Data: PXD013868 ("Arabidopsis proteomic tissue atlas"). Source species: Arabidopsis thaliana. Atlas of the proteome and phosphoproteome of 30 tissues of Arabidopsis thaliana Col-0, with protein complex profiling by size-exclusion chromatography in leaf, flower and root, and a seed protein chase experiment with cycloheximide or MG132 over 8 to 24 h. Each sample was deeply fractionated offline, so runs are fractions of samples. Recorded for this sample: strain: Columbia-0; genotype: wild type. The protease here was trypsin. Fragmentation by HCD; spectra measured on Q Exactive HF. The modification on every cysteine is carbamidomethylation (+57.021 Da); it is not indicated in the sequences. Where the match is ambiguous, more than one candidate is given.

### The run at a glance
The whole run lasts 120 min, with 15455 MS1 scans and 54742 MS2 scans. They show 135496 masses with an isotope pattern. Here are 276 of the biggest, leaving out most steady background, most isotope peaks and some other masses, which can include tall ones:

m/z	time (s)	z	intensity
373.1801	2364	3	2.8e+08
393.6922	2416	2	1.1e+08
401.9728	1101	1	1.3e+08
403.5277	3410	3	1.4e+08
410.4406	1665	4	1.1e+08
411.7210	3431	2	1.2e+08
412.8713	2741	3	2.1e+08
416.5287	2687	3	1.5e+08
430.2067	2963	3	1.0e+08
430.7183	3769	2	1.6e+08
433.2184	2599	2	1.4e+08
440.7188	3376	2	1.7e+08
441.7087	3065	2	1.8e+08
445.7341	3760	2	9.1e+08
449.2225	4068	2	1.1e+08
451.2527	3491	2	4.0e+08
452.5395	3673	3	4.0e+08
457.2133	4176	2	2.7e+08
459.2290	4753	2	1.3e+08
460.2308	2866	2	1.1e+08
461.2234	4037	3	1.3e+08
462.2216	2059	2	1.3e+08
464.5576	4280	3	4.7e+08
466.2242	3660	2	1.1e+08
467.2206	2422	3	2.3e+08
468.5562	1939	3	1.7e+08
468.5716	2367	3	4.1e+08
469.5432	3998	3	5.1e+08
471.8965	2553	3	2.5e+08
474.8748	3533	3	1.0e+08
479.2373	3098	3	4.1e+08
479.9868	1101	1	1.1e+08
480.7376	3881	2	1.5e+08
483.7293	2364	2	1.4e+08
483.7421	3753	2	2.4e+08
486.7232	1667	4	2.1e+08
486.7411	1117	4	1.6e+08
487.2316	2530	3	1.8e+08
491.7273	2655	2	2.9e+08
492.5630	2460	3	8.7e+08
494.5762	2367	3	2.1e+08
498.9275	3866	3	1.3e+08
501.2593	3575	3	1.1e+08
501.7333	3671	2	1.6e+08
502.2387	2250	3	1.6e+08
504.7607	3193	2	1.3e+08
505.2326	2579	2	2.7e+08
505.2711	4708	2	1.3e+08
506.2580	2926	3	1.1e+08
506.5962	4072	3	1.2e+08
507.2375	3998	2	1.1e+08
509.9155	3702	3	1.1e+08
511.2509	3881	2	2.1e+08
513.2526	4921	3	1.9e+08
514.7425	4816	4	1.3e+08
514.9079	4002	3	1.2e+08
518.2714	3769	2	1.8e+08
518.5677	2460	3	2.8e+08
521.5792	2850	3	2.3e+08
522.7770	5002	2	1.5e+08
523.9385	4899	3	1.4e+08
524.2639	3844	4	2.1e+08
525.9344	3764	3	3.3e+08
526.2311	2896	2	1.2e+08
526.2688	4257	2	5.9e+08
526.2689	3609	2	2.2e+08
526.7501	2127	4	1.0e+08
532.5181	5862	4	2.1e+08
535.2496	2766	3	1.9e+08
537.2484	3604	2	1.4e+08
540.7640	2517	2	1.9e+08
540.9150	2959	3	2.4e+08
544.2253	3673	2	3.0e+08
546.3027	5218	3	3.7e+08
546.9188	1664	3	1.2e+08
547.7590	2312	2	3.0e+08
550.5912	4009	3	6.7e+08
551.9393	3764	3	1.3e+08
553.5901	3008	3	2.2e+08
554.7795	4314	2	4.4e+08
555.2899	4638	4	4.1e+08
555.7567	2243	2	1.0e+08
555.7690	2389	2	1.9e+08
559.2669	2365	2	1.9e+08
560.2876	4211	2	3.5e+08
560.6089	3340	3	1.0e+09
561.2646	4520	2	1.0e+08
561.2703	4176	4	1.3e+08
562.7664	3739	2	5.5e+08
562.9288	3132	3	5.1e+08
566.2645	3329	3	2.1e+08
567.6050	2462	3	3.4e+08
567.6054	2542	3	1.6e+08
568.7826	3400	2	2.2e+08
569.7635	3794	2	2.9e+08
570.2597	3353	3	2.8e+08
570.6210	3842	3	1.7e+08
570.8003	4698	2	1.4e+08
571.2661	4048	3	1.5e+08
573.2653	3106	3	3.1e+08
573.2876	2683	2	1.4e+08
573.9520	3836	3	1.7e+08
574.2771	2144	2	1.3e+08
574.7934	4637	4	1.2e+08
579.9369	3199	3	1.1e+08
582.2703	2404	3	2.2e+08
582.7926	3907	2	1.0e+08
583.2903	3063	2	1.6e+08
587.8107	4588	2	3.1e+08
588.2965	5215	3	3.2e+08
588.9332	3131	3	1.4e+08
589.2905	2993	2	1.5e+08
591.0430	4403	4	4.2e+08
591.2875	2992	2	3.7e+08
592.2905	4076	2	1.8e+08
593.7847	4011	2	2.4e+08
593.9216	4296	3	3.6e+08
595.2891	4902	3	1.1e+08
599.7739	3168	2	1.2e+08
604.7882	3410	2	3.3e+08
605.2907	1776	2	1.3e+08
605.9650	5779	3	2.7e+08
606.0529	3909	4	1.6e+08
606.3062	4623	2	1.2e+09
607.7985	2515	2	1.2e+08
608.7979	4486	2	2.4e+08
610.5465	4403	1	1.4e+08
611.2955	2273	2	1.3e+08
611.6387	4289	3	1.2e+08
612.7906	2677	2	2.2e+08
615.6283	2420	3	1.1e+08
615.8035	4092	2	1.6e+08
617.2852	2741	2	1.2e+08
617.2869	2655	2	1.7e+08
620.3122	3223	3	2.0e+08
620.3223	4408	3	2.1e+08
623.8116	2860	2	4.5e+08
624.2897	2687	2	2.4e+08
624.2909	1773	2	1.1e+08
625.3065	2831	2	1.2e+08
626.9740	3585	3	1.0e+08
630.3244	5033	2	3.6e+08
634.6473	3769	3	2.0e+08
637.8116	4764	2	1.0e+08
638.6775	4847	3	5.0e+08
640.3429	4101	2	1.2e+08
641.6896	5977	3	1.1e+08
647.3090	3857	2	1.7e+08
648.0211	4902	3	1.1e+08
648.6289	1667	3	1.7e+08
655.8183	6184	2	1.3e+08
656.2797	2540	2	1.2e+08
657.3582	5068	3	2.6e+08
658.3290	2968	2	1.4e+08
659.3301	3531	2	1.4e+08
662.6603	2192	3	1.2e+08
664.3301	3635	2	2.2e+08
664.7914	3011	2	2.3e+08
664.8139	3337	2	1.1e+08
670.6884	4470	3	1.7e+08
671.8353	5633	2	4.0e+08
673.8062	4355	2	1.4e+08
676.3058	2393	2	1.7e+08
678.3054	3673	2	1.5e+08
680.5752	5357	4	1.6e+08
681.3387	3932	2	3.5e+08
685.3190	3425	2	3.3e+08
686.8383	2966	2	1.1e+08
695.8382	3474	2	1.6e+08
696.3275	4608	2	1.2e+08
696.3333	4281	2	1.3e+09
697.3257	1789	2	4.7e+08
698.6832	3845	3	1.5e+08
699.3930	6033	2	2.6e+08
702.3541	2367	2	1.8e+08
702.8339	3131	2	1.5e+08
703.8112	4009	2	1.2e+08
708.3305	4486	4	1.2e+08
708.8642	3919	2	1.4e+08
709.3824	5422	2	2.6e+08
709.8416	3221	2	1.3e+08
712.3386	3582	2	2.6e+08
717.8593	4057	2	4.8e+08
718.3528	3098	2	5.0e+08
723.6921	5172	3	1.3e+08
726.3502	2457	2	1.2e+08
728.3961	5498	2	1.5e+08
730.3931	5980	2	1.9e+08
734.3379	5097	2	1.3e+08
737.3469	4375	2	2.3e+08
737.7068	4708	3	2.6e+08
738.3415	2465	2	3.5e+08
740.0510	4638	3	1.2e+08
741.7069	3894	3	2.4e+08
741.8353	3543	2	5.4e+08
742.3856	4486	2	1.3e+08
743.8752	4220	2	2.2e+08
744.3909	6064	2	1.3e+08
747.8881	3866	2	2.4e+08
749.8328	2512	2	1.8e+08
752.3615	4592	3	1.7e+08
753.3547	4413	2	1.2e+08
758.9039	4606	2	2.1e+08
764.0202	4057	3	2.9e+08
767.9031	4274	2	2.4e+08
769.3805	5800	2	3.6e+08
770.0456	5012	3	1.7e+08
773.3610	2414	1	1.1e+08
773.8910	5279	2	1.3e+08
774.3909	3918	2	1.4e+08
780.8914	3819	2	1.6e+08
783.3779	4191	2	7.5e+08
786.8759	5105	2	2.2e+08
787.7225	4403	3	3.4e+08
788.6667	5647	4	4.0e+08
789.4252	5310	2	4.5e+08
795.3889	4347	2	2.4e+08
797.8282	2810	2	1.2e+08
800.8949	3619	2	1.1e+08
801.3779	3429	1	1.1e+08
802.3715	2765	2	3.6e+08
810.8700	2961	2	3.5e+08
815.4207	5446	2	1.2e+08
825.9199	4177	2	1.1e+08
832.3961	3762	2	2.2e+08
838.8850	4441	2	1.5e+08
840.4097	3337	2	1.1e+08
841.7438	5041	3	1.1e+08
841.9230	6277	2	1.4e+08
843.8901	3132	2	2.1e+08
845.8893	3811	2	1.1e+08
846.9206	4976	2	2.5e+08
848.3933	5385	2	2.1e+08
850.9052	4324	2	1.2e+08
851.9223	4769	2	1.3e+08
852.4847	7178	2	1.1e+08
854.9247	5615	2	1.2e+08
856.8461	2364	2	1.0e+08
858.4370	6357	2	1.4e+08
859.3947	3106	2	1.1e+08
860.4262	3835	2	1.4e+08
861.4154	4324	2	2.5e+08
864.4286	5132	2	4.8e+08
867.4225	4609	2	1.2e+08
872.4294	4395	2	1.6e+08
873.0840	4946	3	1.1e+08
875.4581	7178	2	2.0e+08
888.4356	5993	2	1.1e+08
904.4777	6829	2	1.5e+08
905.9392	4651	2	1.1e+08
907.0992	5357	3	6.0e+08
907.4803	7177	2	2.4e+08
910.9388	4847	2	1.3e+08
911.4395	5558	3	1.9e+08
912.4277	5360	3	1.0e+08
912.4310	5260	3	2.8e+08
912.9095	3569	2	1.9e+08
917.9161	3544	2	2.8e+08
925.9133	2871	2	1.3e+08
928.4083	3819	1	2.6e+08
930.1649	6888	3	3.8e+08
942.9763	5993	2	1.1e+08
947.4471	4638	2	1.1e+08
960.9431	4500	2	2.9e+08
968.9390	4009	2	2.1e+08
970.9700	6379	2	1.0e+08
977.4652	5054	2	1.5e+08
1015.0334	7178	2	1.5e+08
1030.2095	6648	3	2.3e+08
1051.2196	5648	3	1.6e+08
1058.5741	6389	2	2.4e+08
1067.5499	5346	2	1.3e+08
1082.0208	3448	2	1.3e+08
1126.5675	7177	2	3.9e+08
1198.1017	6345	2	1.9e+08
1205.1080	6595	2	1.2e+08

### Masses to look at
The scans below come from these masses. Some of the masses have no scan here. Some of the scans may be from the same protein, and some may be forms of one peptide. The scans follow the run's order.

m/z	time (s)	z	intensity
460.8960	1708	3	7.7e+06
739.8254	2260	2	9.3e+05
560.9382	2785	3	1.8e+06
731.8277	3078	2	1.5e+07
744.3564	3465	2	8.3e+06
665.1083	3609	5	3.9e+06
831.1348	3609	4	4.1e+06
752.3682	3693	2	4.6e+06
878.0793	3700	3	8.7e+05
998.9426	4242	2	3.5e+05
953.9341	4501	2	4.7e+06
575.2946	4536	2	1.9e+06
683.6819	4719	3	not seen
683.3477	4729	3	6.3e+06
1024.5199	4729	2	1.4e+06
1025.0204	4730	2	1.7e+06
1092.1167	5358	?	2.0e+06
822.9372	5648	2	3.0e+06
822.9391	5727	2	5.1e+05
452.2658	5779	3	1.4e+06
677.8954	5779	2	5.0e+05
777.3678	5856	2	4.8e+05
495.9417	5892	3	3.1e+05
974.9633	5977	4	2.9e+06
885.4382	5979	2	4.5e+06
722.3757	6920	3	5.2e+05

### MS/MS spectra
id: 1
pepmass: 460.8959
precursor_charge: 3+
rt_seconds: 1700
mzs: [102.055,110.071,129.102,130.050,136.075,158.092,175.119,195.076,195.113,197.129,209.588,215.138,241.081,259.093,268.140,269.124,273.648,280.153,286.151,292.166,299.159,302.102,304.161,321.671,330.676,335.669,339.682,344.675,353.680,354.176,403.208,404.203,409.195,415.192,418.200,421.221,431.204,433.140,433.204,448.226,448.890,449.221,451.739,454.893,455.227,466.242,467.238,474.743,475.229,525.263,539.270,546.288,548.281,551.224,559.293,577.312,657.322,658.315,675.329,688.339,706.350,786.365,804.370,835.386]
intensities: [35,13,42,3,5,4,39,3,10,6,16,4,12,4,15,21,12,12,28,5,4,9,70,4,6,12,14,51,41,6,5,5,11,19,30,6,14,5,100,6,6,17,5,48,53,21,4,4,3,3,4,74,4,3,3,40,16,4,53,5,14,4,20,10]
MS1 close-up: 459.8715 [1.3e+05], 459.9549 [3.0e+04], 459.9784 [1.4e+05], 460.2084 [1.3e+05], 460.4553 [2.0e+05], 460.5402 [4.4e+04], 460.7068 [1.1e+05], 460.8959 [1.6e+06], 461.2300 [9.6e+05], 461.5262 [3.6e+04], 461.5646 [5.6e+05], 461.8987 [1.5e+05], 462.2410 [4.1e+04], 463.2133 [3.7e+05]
ID: ERYKEELEER (0.99)
Source protein: Uncharacterized protein At3g02710/F16B3_34 (At3g02710/F16B3_34, Q8GWL3)
Ion assignments: a1+ at 102.055 | Imm-Y at 136.075 | y1-NH3+ at 158.092 | y1+ at 175.119 | internal EE-H2O at 241.081 | internal EE at 259.093 | b2-H2O+ at 268.140 | b2-NH3+ at 269.124 | y4++ at 273.648 | b4-H2O++ at 280.153 | b2+ at 286.151 | internal YK at 292.166 | y2+ at 304.161 | b5-H2O++ at 344.675 | b5++ at 353.680 | b6-H2O++ at 409.195 | y3-H2O+ at 415.192 | b6++ at 418.200 | a3+ at 421.221 | b3-H2O+ at 431.204 | y3+ at 433.204 | b3+ at 449.221 | parent-H2O+++ at 454.893 | parent-NH3+++ at 455.227 | b7++ at 474.743 | b8++ at 539.270 | y4+ at 546.288 | b4-H2O+ at 559.293 | b4+ at 577.312 | y5-H2O+ at 657.322 | y5+ at 675.329 | b5-H2O+ at 688.339 | b5+ at 706.350 | y6-H2O+ at 786.365 | y6+ at 804.370 | b6+ at 835.386

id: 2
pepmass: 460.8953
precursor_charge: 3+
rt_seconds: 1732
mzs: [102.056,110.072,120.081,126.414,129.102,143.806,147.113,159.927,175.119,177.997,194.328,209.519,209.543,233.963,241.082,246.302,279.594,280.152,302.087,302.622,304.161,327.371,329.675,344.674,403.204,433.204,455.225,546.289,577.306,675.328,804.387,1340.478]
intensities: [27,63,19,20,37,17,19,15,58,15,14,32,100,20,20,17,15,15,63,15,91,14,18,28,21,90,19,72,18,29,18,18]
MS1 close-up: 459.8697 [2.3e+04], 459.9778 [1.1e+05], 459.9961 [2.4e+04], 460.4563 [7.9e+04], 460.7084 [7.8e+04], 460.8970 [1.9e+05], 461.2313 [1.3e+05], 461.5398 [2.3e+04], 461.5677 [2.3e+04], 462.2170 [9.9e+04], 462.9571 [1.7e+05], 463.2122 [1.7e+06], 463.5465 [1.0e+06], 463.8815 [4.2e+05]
Same precursor as scan 1. The peaks in common include that scan's b4+, y1+, y2+, y3+, y4+ and y5+.
ID: ERYKEELEER (0.99)
Source protein: Uncharacterized protein At3g02710/F16B3_34 (At3g02710/F16B3_34, Q8GWL3)
Ion assignments: a1+ at 102.056 | y1+ at 175.119 | b4-H2O++ at 280.152 | y2+ at 304.161 | b5-H2O++ at 344.674 | y3+ at 433.204 | parent-NH3+++ at 455.225 | y4+ at 546.289 | b4+ at 577.306 | y5+ at 675.328

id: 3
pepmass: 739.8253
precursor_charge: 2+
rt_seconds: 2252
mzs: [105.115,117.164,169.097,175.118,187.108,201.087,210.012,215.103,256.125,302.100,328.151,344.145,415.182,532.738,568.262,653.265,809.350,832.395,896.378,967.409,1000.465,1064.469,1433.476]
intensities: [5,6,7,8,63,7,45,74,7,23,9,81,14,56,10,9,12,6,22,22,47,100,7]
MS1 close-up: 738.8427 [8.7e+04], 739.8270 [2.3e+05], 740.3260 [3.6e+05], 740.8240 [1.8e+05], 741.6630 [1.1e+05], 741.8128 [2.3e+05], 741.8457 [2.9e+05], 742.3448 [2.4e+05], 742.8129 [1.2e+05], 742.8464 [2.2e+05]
ID: DVEAPASGVDDM(ox)TR (0.99)
Source protein: Myosin-6 (XI-2, Q9LKB9) (or a close relative)
Ion assignments: internal AP at 169.097 | y1+ at 175.118 | a2+ at 187.108 | internal EA at 201.087 | b2+ at 215.103 | b3+ at 344.145 | b4+ at 415.182 | y10++ at 532.738 | y11++ at 568.262 | y5+ at 653.265 | y7+ at 809.350 | y8+ at 896.378 | y9+ at 967.409 | y10-CH4SO+ at 1000.465 | y10+ at 1064.469

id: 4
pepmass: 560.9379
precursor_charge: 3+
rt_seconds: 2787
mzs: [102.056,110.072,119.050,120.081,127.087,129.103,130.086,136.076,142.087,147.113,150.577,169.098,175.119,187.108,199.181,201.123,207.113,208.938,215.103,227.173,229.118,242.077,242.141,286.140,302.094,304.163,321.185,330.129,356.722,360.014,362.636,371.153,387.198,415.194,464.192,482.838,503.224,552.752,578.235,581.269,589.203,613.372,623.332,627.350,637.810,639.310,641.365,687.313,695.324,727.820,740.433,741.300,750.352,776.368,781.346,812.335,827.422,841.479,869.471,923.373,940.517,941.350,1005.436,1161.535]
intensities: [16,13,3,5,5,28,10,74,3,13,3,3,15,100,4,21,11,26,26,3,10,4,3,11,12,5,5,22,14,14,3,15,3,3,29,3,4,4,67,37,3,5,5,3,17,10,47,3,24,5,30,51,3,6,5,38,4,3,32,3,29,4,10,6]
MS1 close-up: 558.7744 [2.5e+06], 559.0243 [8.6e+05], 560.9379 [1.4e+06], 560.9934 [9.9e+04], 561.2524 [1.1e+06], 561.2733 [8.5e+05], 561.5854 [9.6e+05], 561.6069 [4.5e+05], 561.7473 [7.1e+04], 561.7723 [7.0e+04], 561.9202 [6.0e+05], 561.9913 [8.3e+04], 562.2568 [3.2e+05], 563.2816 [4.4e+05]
ID: IIREEVEAYNCER (0.99)
Source protein: Exosome complex component RRP45B (RRP45B, Q9M209)
Ion assignments: Imm-E at 102.056 | Imm-Y at 136.076 | y1+ at 175.119 | a2+ at 199.181 | internal EV-CO at 201.123 | b2+ at 227.173 | internal EV at 229.118 | y2+ at 304.163 | b5++ at 321.185 | y5-NH3++ at 362.636 | y5++ at 371.153 | internal REE at 415.194 | y3+ at 464.192 | y4+ at 578.235 | a5+ at 613.372 | b5+ at 641.365 | y11++ at 727.820 | b6+ at 740.433 | y5+ at 741.300 | y6+ at 812.335 | a7+ at 841.479 | b7+ at 869.471 | y7-H2O+ at 923.373 | b8+ at 940.517

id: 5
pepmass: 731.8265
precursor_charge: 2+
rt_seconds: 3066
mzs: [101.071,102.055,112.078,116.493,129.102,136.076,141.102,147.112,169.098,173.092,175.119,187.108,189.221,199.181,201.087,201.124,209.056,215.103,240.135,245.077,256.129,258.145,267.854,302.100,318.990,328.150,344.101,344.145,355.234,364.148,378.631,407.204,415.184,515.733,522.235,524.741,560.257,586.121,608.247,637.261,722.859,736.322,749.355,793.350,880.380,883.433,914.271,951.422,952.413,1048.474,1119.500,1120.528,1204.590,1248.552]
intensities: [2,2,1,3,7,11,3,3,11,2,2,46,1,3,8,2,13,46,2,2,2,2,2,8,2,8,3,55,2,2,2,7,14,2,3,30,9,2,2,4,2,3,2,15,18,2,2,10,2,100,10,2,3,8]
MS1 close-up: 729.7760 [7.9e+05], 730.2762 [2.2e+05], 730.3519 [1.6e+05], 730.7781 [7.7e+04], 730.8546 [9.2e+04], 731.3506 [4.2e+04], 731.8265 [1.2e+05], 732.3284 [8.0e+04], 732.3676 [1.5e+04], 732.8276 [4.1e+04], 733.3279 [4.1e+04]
Compared with scan 3, this peptide measures about 16.00 Da lighter. Recurring here: scan 3's b2+, b3+, b4+ and y1+. Moved by the same mass: scan 3's y5+ to 637.261, y7+ to 793.350, y8+ to 880.380, y9+ to 951.422, y10+ to 1048.474.
ID: DVEAPASGVDDMTR (0.99)
Source protein: Myosin-6 (XI-2, Q9LKB9) (or a close relative)
Ion assignments: Imm-E at 102.055 | internal AP-CO at 141.102 | internal AP at 169.098 | internal EA-CO at 173.092 | y1+ at 175.119 | a2+ at 187.108 | internal EA at 201.087 | b2+ at 215.103 | internal APA at 240.135 | internal PAS at 256.129 | b3+ at 344.145 | y3+ at 407.204 | b4+ at 415.184 | y10-H2O++ at 515.733 | y4+ at 522.235 | y10++ at 524.741 | y11++ at 560.257 | y5+ at 637.261 | y6+ at 736.322 | y7+ at 793.350 | y8+ at 880.380 | y9+ at 951.422 | y10+ at 1048.474 | y11+ at 1119.500 | y12+ at 1248.552

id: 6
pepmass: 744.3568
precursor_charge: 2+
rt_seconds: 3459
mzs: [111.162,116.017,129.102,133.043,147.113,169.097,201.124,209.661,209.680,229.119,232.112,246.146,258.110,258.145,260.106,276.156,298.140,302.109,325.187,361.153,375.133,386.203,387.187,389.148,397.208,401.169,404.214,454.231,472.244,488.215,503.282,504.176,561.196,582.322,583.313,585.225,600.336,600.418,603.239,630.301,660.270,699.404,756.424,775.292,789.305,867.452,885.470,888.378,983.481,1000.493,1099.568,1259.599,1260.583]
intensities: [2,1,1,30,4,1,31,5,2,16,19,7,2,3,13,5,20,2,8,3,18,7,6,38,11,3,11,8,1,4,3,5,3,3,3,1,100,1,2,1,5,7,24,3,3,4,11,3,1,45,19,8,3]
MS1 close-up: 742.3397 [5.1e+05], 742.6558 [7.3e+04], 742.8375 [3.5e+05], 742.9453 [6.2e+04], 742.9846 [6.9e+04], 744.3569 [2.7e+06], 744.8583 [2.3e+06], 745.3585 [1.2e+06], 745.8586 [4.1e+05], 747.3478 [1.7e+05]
ID: DICVDEGVPVQEK (0.99)
Source protein: 18S pre-ribosomal assembly protein gar2-like protein (C24_LOCUS7296, A0A5S9WX87)
Ion assignments: y1-H2O+ at 129.102 | Imm-C(cam) at 133.043 | y1+ at 147.113 | a2+ at 201.124 | b2+ at 229.119 | internal CV-CO at 232.112 | internal QE at 258.110 | y2-H2O+ at 258.145 | internal CV at 260.106 | y2+ at 276.156 | internal PVQ at 325.187 | a3+ at 361.153 | internal CVD at 375.133 | y3-H2O+ at 386.203 | y3-NH3+ at 387.187 | b3+ at 389.148 | internal VDEG at 401.169 | y3+ at 404.214 | internal PVQE at 454.231 | b4+ at 488.215 | y4+ at 503.282 | internal CVDE at 504.176 | y5-H2O+ at 582.322 | y5-NH3+ at 583.313 | y5+ at 600.336 | b5+ at 603.239 | y11++ at 630.301 | y6+ at 699.404 | y7+ at 756.424 | b7+ at 789.305 | y8-H2O+ at 867.452 | y8+ at 885.470 | b8+ at 888.378 | y9+ at 1000.493 | y10+ at 1099.568 | y11+ at 1259.599

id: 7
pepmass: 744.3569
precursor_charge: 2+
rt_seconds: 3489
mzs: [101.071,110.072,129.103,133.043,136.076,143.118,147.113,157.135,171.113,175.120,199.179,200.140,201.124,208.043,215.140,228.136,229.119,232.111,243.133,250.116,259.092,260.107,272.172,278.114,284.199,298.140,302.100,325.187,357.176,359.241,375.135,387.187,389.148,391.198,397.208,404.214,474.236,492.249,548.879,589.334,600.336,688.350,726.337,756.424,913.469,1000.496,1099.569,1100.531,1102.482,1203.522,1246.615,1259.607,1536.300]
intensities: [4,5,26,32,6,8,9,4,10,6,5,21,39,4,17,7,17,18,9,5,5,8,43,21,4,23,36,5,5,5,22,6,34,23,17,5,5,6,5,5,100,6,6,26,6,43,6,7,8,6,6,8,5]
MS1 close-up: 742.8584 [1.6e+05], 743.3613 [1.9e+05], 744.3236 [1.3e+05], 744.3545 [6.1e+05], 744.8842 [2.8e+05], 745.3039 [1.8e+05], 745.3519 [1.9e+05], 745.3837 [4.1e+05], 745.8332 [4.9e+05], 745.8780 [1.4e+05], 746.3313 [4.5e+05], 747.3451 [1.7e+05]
The same precursor as scan 6. The peaks in common include that scan's b3+, y1+, y3+, y5+, y7+, y9+, y10+ and y11+.
ID: DICVDEGVPVQEK (0.99)
Source protein: 18S pre-ribosomal assembly protein gar2-like protein (C24_LOCUS7296, A0A5S9WX87)
Ion assignments: Imm-Q at 101.071 | y1-H2O+ at 129.103 | Imm-C(cam) at 133.043 | y1+ at 147.113 | a2+ at 201.124 | b2+ at 229.119 | internal DEG at 302.100 | internal PVQ at 325.187 | internal VQE at 357.176 | internal CVD at 375.135 | y3-NH3+ at 387.187 | b3+ at 389.148 | y3+ at 404.214 | y5+ at 600.336 | y7+ at 756.424 | y9+ at 1000.496 | y10+ at 1099.569 | y11+ at 1259.607

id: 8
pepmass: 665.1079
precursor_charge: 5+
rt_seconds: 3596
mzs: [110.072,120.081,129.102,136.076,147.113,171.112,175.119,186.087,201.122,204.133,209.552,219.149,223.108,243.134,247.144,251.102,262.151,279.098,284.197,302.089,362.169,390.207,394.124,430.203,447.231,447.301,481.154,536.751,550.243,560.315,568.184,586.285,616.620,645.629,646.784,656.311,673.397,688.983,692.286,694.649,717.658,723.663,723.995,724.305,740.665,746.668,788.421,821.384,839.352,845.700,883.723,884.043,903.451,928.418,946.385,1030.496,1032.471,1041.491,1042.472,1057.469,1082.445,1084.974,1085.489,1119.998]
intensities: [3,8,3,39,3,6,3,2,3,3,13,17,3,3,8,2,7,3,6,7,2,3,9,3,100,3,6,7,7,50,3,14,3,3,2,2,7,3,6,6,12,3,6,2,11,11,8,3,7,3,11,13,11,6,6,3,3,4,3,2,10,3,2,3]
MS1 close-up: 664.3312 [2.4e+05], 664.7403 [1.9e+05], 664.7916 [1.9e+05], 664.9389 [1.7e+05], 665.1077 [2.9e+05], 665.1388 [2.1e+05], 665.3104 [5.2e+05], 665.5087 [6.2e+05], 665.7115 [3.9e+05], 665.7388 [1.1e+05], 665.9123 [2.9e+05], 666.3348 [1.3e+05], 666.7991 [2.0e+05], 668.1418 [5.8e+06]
ID: RPEYFQHNVPQHSSSASESSYDDLLGQSR (0.90)
Source protein: TOM1-like protein 3 (TOL3, Q9LPL6)
Ion assignments: Imm-H at 110.072 | Imm-F at 120.081 | Imm-Y at 136.076 | internal LG at 171.112 | y1+ at 175.119 | internal GQ at 186.087 | internal SY-CO at 223.108 | internal SY at 251.102 | y2+ at 262.151 | internal YD at 279.098 | internal LLG at 284.197 | y3+ at 390.207 | internal YDD at 394.124 | y4-NH3+ at 430.203 | y4+ at 447.231 | internal SYDD at 481.154 | b8++ at 536.751 | y5+ at 560.315 | b9++ at 586.285 | y6+ at 673.397 | b18+++ at 694.649 | y20+++ at 717.658 | b19+++ at 723.663 | b19+++ M+1 at 723.995 | y7+ at 788.421 | y8+ at 903.451 | b18-H2O++ at 1032.471 | b20-NH3++ at 1119.998

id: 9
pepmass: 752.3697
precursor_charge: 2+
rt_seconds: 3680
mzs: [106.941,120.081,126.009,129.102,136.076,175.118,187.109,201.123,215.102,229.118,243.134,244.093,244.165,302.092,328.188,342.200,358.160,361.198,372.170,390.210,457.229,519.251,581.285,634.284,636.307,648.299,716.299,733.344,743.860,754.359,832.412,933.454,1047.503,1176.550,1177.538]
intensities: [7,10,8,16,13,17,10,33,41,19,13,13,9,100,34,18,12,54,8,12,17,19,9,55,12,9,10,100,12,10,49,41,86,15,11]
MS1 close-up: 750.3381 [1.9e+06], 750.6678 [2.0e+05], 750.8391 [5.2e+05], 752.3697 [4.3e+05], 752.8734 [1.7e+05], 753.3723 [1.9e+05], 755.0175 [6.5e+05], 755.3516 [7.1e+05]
ID: VDLENTVVDESQR (0.99)
Source protein: Oxysterol-binding protein-related protein 1C (ORP1C, Q8L751)
Ion assignments: y1+ at 175.118 | a2+ at 187.109 | internal TV at 201.123 | b2+ at 215.102 | internal DL at 229.118 | internal LE at 243.134 | internal EN at 244.093 | b3+ at 328.188 | internal DLE at 358.160 | y3+ at 390.210 | b4+ at 457.229 | y4+ at 519.251 | y5+ at 634.284 | y11-H2O++ at 636.307 | y6+ at 733.344 | parent-NH3++ at 743.860 | b7-NH3+ at 754.359 | y7+ at 832.412 | y8+ at 933.454 | y9+ at 1047.503 | y10+ at 1176.550

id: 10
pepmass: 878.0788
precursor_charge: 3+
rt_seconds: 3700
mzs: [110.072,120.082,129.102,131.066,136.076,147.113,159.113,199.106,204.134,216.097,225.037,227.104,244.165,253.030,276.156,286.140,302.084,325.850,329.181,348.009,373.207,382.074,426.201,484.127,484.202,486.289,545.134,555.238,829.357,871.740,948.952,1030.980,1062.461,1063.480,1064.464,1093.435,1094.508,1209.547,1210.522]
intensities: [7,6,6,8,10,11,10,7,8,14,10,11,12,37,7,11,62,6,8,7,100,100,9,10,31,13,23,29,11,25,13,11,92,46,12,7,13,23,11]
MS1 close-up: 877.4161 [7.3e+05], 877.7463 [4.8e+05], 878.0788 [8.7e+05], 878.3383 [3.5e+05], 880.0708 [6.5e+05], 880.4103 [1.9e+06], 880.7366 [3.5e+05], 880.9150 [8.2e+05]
ID: QSLDGAYVVNNHETQNMNELPEK at M+2 (0.30) or QSLDGAYVVNNHETQN(deam)MNELPEK at M+1 (0.15) or QSLDGAYVVNN(deam)HETQNMNELPEK at M+1 (0.15) or QSLDGAYVVN(deam)NHETQNMNELPEK at M+1 (0.10)
Source protein: Probable transmembrane GTPase FZO-like, chloroplastic (FZL, Q1KPV0), if the peptide is right
Ion assignments under the best match: Imm-H at 110.072 | y1-H2O+ at 129.102 | Imm-Y at 136.076 | y1+ at 147.113 | b2+ at 216.097 | y2+ at 276.156 | internal LDG at 286.140 | b3+ at 329.181 | y3+ at 373.207 | b4-H2O+ at 426.201 | b5-NH3+ at 484.202 | y4+ at 486.289 | b6-NH3+ at 555.238 | parent-NH3+++ at 871.740 | b19-NH3++ at 1064.464

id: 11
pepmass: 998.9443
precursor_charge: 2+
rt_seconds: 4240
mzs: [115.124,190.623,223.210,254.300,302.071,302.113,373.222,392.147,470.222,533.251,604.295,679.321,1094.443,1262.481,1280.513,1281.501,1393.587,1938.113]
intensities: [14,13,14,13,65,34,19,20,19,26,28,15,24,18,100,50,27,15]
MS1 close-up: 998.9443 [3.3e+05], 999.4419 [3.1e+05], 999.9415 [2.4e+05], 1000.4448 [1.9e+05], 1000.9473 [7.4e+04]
ID: VDEFIIGECSNAECPTR (0.90)
Source protein: SWIM-type domain-containing protein (At1g60560, A0A654EJN8)
Ion assignments: y3+ at 373.222 | internal DEF at 392.147 | y4+ at 533.251 | b5+ at 604.295 | y9+ at 1094.443 | y11-H2O+ at 1262.481 | y11+ at 1280.513 | y12+ at 1393.587

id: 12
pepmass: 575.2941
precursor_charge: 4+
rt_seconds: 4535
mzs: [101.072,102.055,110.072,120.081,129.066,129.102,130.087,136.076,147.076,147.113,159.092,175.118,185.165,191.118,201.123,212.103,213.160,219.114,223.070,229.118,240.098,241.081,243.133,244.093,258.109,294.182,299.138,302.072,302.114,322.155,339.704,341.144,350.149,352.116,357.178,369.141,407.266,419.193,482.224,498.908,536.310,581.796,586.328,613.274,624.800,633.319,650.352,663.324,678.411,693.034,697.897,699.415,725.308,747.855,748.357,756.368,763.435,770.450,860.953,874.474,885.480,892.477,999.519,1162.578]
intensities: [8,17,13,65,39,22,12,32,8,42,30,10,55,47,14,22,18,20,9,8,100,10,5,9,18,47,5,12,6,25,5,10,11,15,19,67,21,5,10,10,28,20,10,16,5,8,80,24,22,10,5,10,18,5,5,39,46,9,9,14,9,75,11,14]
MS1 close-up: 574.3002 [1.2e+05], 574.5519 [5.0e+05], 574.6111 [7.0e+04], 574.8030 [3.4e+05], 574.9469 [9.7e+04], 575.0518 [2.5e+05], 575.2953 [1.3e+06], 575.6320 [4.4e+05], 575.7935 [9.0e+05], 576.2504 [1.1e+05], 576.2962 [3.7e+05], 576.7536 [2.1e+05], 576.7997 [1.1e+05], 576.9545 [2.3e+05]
ID: unknown

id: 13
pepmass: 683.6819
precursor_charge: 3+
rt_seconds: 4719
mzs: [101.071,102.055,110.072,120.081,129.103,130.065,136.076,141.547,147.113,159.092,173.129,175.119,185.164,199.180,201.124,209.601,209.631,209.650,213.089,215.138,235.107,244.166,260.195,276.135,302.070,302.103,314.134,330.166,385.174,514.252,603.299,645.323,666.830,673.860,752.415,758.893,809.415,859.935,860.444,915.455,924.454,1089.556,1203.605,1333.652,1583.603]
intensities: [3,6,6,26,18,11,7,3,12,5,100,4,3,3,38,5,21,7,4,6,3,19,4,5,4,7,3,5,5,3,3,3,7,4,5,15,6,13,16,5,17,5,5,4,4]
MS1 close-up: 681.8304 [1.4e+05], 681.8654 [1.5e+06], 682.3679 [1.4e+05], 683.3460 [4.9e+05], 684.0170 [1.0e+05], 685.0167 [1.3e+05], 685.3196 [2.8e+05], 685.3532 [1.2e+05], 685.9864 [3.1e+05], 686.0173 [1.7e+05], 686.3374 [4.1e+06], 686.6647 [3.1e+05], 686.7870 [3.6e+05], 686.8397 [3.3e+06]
ID: SLETTAIETELEKTEEPK at M+1 (0.99)
Source protein: 18S pre-ribosomal assembly protein gar2-like protein (C24_LOCUS7296, A0A5S9WX87)
Ion assignments: Imm-E at 102.055 | y1-H2O+ at 129.103 | y1+ at 147.113 | a2+ at 173.129 | b2+ at 201.124 | y2+ at 244.166 | b3+ at 330.166 | b5-H2O+ at 514.252 | b6+ at 603.299 | y11++ at 666.830 | y13++ at 758.893 | y14++ at 809.415 | y15++ at 859.935 | y7+ at 860.444 | y16-H2O++ at 915.455 | y16++ at 924.454 | y10+ at 1203.605

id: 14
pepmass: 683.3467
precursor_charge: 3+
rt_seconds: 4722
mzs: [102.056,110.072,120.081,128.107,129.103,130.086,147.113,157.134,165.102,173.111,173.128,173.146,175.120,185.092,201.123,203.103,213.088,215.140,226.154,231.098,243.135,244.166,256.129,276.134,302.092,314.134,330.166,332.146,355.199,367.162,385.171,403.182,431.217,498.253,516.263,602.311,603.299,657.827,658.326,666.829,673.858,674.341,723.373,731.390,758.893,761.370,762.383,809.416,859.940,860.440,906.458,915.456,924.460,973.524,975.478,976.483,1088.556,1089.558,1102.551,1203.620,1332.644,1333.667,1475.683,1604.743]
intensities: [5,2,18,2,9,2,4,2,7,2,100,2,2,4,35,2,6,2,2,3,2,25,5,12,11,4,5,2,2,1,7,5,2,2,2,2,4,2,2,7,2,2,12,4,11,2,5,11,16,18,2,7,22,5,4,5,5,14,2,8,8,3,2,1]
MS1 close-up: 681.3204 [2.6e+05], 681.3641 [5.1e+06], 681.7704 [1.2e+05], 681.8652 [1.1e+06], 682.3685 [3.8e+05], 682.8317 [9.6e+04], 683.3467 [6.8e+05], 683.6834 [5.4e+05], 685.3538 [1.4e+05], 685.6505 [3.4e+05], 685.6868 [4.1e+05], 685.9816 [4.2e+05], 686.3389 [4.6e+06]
ID: SLETTAIETELEKTEEPK (0.99)
Source protein: 18S pre-ribosomal assembly protein gar2-like protein (C24_LOCUS7296, A0A5S9WX87)
Ion assignments: Imm-E at 102.056 | y1-H2O+ at 129.103 | y1-NH3+ at 130.086 | y1+ at 147.113 | a2+ at 173.128 | internal TT-H2O at 185.092 | b2+ at 201.123 | internal TT at 203.103 | internal ET-H2O at 213.088 | internal LE-CO at 215.140 | y2-H2O+ at 226.154 | internal ET at 231.098 | internal LE at 243.135 | y2+ at 244.166 | internal ETT-H2O at 314.134 | b3+ at 330.166 | internal ETT at 332.146 | y3-H2O+ at 355.199 | internal ETTA at 403.182 | b4+ at 431.217 | y10++ at 602.311 | b6+ at 603.299 | y11-H2O++ at 657.827 | y11-NH3++ at 658.326 | y11++ at 666.829 | b13++ at 723.373 | y6+ at 731.390 | y13++ at 758.893 | y14++ at 809.416 | y15++ at 859.940 | y7+ at 860.440 | y16-H2O++ at 915.456 | y16++ at 924.460 | y8+ at 973.524 | y10+ at 1203.620 | y11+ at 1332.644

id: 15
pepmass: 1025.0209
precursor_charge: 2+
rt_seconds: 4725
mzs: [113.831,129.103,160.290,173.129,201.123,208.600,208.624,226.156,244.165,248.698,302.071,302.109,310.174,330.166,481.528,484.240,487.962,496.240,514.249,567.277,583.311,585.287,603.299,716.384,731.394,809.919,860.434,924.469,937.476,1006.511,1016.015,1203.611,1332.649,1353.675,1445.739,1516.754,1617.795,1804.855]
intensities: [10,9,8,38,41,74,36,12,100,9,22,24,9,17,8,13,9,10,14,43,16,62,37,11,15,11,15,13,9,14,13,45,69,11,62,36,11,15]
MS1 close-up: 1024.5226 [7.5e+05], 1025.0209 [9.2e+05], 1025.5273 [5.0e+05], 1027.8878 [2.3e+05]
ID: SLETTAIETELEKTEEPK at M+1 (0.99)
Source protein: 18S pre-ribosomal assembly protein gar2-like protein (C24_LOCUS7296, A0A5S9WX87)
Ion assignments: y1-H2O+ at 129.103 | a2+ at 173.129 | b2+ at 201.123 | y2-H2O+ at 226.156 | y2+ at 244.165 | b3+ at 330.166 | y4-H2O+ at 484.240 | b5-H2O+ at 514.249 | b6-H2O+ at 585.287 | b6+ at 603.299 | b7+ at 716.384 | y6+ at 731.394 | y7+ at 860.434 | y16++ at 924.469 | parent-NH3++ at 1016.015 | y10+ at 1203.611 | y11+ at 1332.649 | b13+ at 1445.739 | y13+ at 1516.754 | b16+ at 1804.855

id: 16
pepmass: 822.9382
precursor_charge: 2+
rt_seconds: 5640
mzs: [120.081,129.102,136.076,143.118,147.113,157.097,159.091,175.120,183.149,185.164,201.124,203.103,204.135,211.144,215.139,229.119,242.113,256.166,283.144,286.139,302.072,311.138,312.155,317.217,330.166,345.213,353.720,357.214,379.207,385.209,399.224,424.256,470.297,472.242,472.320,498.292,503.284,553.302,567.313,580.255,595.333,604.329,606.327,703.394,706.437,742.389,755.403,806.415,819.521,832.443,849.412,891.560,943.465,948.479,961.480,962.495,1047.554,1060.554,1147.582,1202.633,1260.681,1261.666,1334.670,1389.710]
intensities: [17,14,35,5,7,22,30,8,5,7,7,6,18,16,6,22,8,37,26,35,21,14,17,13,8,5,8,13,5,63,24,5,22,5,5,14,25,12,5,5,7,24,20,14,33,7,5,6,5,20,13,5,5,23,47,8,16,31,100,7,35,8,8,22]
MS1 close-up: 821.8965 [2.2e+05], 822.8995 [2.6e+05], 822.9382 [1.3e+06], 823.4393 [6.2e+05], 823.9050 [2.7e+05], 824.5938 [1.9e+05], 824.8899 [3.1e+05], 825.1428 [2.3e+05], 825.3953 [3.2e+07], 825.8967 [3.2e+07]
ID: VGVEISVEEVTGELGK (0.99)
Source protein: Exosome complex component RRP45B (RRP45B, Q9M209)
Ion assignments: a2+ at 129.102 | y1+ at 147.113 | b2+ at 157.097 | internal IS at 201.124 | y2+ at 204.135 | internal VE at 229.119 | b3+ at 256.166 | internal GVE at 286.139 | internal EIS-H2O at 312.155 | y3+ at 317.217 | internal EIS at 330.166 | a4+ at 357.214 | b4+ at 385.209 | internal GVEI at 399.224 | a5+ at 470.297 | y9-H2O++ at 472.242 | b5+ at 498.292 | y5+ at 503.284 | b6-H2O+ at 567.313 | y6+ at 604.329 | y7+ at 703.394 | y8+ at 832.443 | y9-H2O+ at 943.465 | y9+ at 961.480 | y10+ at 1060.554 | y11+ at 1147.582 | y12+ at 1260.681 | y13+ at 1389.710

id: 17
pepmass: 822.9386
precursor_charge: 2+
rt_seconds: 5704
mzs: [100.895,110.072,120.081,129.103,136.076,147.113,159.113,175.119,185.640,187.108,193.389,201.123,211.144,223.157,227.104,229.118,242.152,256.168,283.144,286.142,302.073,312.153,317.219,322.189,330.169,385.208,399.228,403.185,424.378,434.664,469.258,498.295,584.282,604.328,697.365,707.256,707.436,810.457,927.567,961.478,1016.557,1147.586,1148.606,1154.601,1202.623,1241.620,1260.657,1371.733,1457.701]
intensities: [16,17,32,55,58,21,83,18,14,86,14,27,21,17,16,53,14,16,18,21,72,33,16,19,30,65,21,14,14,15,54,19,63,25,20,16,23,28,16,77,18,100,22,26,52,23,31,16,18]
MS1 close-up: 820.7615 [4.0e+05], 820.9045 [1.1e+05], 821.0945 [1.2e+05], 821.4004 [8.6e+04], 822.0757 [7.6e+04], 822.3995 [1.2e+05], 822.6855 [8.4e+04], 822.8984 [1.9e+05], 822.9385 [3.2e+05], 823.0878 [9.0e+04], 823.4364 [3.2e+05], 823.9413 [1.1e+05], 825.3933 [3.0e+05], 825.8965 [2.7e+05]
Same precursor as scan 16. The peaks in common include that scan's b4+, b5+, y1+, y3+, y6+, y9+, y11+ and y12+.
ID: VGVEISVEEVTGELGK (0.90)
Source protein: Exosome complex component RRP45B (RRP45B, Q9M209)
Ion assignments: a2+ at 129.103 | y1+ at 147.113 | y2-NH3+ at 187.108 | b3+ at 256.168 | internal GVE at 286.142 | internal EIS-H2O at 312.153 | y3+ at 317.219 | internal EIS at 330.169 | b4+ at 385.208 | b5+ at 498.295 | y6+ at 604.328 | y9+ at 961.478 | y11+ at 1147.586 | y12+ at 1260.657

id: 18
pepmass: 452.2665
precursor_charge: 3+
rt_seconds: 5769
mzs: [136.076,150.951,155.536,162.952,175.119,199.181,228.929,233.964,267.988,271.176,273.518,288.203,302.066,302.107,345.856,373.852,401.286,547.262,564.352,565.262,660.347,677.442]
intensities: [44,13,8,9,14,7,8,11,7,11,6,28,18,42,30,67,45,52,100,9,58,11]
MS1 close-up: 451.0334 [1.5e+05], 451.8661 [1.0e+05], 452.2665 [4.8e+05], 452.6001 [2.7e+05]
ID: ELAHNLLYLLR (0.99)
Source protein: Glycosyl transferase family 1 domain-containing protein (AXX17_At1g46710, A0A178W8N8)
Ion assignments: Imm-Y at 136.076 | y1+ at 175.119 | y2-NH3+ at 271.176 | y2+ at 288.203 | y3+ at 401.286 | b5-H2O+ at 547.262 | y4+ at 564.352 | b6-H2O+ at 660.347 | y5+ at 677.442

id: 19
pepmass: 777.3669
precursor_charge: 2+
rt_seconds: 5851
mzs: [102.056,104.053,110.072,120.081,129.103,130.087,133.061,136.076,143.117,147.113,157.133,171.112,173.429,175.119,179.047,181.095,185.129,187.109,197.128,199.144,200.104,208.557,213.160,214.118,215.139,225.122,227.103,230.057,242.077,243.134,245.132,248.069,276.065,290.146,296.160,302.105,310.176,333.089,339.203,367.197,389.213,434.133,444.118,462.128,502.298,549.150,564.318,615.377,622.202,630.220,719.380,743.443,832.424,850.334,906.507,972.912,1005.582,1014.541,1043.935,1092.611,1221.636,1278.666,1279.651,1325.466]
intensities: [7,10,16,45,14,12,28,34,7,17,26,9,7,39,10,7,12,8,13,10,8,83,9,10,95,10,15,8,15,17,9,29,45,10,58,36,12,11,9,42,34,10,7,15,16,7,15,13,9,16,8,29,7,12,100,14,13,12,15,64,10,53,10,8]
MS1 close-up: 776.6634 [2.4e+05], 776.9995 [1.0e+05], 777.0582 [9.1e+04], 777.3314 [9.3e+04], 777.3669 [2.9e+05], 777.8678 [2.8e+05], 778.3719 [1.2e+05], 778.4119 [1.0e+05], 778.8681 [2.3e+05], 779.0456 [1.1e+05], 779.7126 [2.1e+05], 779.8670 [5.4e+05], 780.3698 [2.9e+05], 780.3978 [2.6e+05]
ID: N(deam)CGESVYQLIVDR (0.99)
Source protein: TOM1-like protein 3 (TOL3, Q9LPL6)
Ion assignments: Imm-E at 102.056 | Imm-Y at 136.076 | y1+ at 175.119 | a2+ at 248.069 | b2+ at 276.065 | y2+ at 290.146 | b3+ at 333.089 | y3+ at 389.213 | a4+ at 434.133 | b4-H2O+ at 444.118 | b4+ at 462.128 | y4+ at 502.298 | y5+ at 615.377 | b6-H2O+ at 630.220 | y6+ at 743.443 | y7+ at 906.507 | y8+ at 1005.582 | y9+ at 1092.611 | y10+ at 1221.636 | y11+ at 1278.666

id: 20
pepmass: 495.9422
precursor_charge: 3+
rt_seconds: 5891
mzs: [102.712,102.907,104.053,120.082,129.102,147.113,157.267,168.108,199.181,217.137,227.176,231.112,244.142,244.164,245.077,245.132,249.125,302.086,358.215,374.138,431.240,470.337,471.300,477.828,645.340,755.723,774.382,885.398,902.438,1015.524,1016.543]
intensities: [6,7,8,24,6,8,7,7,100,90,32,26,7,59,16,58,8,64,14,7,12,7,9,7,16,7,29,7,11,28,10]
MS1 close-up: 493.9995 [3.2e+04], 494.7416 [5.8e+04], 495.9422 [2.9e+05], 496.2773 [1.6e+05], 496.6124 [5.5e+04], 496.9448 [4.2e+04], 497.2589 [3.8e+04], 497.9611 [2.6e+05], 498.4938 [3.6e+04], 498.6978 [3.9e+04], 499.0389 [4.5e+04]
ID: IIMLLQEVDHFK (0.99)
Source protein: Glycine--tRNA ligase, chloroplastic/mitochondrial 2 (EDD1, Q8L785)
Ion assignments: Imm-M at 104.053 | Imm-F at 120.082 | y1-H2O+ at 129.102 | y1+ at 147.113 | a2+ at 199.181 | internal IM-CO at 217.137 | b2+ at 227.176 | internal IM at 245.132 | b3+ at 358.215 | y3+ at 431.240 | b4+ at 471.300 | y5+ at 645.340 | y6+ at 774.382 | y7+ at 902.438 | y8+ at 1015.524

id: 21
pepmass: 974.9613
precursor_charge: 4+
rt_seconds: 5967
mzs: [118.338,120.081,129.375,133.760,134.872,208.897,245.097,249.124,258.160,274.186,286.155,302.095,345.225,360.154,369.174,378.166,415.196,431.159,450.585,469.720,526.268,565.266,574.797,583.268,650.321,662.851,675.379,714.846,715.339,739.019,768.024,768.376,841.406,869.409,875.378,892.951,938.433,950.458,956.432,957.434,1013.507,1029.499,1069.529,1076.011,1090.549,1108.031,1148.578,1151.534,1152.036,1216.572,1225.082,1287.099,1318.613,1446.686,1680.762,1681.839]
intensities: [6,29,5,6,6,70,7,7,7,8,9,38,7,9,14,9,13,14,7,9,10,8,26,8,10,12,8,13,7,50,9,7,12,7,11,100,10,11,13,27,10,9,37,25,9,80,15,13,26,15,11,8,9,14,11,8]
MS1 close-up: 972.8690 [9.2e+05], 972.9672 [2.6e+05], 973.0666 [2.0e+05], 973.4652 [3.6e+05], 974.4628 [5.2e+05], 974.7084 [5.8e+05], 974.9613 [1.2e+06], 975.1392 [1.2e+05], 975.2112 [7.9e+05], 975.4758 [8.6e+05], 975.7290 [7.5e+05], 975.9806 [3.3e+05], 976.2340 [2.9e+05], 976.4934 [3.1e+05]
ID: DRPNEGSLSIFTEFSPM(ox)ADPSFEPGRPGESAVELGR at M+2 (0.90)
Source protein: Exosome complex component RRP45B (RRP45B, Q9M209)
Ion assignments: Imm-F at 120.081 | internal PM(ox) at 245.097 | internal FT at 249.124 | y3+ at 345.225 | internal FTE-H2O at 360.154 | internal FTE at 378.166 | internal PM(ox)AD at 431.159 | b9-H2O++ at 469.720 | b10-H2O++ at 526.268 | b12-H2O++ at 650.321 | y13++ at 662.851 | b13-H2O++ at 714.846 | b13-NH3++ at 715.339 | y21+++ at 739.019 | y22+++ at 768.024 | b8+ at 869.409 | y17++ at 892.951 | b9-H2O+ at 938.433 | y18++ at 950.458 | b9+ at 956.432 | b9+ M+1 at 957.434 | b10+ at 1069.529 | y21++ at 1108.031 | y22++ at 1151.534 | y22++ M+1 at 1152.036 | b11+ at 1216.572 | y23++ at 1225.082 | b13+ at 1446.686 | b15+ at 1680.762

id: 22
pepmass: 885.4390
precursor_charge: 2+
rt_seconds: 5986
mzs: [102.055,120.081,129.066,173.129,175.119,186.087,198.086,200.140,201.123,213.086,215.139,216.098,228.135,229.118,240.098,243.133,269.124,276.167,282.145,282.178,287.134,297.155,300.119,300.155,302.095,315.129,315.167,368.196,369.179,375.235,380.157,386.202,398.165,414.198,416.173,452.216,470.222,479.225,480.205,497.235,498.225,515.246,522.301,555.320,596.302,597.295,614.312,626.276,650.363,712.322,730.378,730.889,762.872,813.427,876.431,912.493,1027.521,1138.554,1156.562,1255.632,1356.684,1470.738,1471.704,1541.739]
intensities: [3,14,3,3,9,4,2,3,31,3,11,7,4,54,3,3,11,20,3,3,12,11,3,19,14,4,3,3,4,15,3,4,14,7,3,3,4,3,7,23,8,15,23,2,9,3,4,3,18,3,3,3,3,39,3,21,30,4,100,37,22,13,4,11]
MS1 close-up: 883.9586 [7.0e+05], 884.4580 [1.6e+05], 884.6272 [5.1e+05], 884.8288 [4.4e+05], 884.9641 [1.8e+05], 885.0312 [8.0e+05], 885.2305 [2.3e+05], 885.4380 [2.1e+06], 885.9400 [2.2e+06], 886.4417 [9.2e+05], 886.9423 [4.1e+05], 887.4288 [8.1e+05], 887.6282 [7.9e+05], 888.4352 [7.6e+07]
ID: VEANTVEDVYQFVTR (0.99)
Source protein: Glycine--tRNA ligase, chloroplastic/mitochondrial 2 (EDD1, Q8L785)
Ion assignments: Imm-E at 102.055 | Imm-F at 120.081 | y1+ at 175.119 | internal AN at 186.087 | internal NT-H2O at 198.086 | a2+ at 201.123 | internal NT at 216.098 | b2+ at 229.118 | internal ANT-H2O at 269.124 | y2+ at 276.167 | b3-H2O+ at 282.145 | internal ANT at 287.134 | internal NTV-H2O at 297.155 | b3+ at 300.155 | internal EAN at 315.129 | internal NTV at 315.167 | y3+ at 375.235 | a4+ at 386.202 | b4+ at 414.198 | b5-H2O+ at 497.235 | b5-NH3+ at 498.225 | b5+ at 515.246 | y4+ at 522.301 | b6-H2O+ at 596.302 | b6-NH3+ at 597.295 | b6+ at 614.312 | y5+ at 650.363 | y13-NH3++ at 762.872 | y6+ at 813.427 | parent-H2O++ at 876.431 | y7+ at 912.493 | y8+ at 1027.521 | y9-H2O+ at 1138.554 | y9+ at 1156.562 | y10+ at 1255.632 | y11+ at 1356.684 | y12+ at 1470.738

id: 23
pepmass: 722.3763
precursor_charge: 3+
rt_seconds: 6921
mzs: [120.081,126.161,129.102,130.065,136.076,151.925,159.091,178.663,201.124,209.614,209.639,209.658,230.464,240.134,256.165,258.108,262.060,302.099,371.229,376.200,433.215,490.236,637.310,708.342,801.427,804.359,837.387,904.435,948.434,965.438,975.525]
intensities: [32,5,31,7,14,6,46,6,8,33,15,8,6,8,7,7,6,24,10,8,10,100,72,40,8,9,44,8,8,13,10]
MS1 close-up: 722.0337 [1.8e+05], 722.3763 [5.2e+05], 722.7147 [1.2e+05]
ID: EKILSLLDTWQEAFGGSGGR at M+1 (0.90)
Source protein: TOM1-like protein 3 (TOL3, Q9LPL6)
Ion assignments: Imm-F at 120.081 | Imm-W at 159.091 | internal LS at 201.124 | b2-H2O+ at 240.134 | internal QE at 258.108 | b3+ at 371.229 | y5+ at 433.215 | y6+ at 490.236 | y7+ at 637.310 | y8+ at 708.342 | y9+ at 837.387 | y10+ at 965.438

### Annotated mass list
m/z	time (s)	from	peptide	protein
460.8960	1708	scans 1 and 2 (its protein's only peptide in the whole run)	ERYKEELEER	Uncharacterized protein At3g02710/F16B3_34 (Q8GWL3) (rests on one peptide)
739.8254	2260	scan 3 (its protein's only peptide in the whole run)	DVEAPASGVDDM(ox)TR	XI-2 (or a close relative) (rests on one peptide)
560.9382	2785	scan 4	IIREEVEAYNCER	RRP45B
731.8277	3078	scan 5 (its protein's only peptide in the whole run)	DVEAPASGVDDMTR	XI-2 (or a close relative) (rests on one peptide)
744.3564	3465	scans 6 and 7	DICVDEGVPVQEK	18S pre-ribosomal assembly protein gar2-like protein (A0A5S9WX87)
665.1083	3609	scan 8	RPEYFQHNVPQHSSSASESSYDDLLGQSR	TOL3
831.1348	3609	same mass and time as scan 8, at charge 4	RPEYFQHNVPQHSSSASESSYDDLLGQSR	TOL3
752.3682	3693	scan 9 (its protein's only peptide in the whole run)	VDLENTVVDESQR	ORP1C (rests on one peptide)
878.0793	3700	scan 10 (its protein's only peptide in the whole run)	QSLDGAYVVNNHETQNMNELPEK at M+2 (only a guess)	FZL, if the peptide is right (rests on one peptide)
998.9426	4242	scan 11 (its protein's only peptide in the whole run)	VDEFIIGECSNAECPTR	SWIM-type domain-containing protein (A0A654EJN8) (rests on one peptide)
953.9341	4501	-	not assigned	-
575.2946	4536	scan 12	not assigned	-
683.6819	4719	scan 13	SLETTAIETELEKTEEPK at M+1	18S pre-ribosomal assembly protein gar2-like protein (A0A5S9WX87)
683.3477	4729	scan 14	SLETTAIETELEKTEEPK	18S pre-ribosomal assembly protein gar2-like protein (A0A5S9WX87)
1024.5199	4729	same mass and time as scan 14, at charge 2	SLETTAIETELEKTEEPK	18S pre-ribosomal assembly protein gar2-like protein (A0A5S9WX87)
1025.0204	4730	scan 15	SLETTAIETELEKTEEPK at M+1	18S pre-ribosomal assembly protein gar2-like protein (A0A5S9WX87)
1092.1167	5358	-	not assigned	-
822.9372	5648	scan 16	VGVEISVEEVTGELGK	RRP45B
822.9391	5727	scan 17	VGVEISVEEVTGELGK	RRP45B
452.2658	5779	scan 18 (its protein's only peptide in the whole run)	ELAHNLLYLLR	Glycosyl transferase family 1 domain-containing protein (A0A178W8N8) (rests on one peptide)
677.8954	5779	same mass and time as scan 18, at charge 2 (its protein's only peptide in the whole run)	ELAHNLLYLLR	Glycosyl transferase family 1 domain-containing protein (A0A178W8N8) (rests on one peptide)
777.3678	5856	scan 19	N(deam)CGESVYQLIVDR	TOL3
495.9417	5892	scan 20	IIMLLQEVDHFK	EDD1
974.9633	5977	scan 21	DRPNEGSLSIFTEFSPM(ox)ADPSFEPGRPGESAVELGR at M+2	RRP45B
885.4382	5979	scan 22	VEANTVEDVYQFVTR	EDD1
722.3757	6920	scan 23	EKILSLLDTWQEAFGGSGGR at M+1	TOL3

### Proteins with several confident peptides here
- Scans 4, 16, 17 and 21: 3 peptides of Exosome complex component RRP45B (RRP45B, Q9M209). These scans cover residues 74-109, 272-284 and 397-412 of its 438 residues.
- Scans 6, 7, 13, 14 and 15: 2 peptides of 18S pre-ribosomal assembly protein gar2-like protein (C24_LOCUS7296, A0A5S9WX87). These scans cover residues 117-129 and 288-305 of its 439 residues.
- Scans 8, 19 and 23: 3 peptides of TOM1-like protein 3 (TOL3, Q9LPL6). These scans cover residues 71-83, 103-122 and 424-452 of its 506 residues.
- Scans 20 and 22: 2 peptides of Glycine--tRNA ligase, chloroplastic/mitochondrial 2 (EDD1, Q8L785). These scans cover residues 234-245 and 895-909 of its 1067 residues.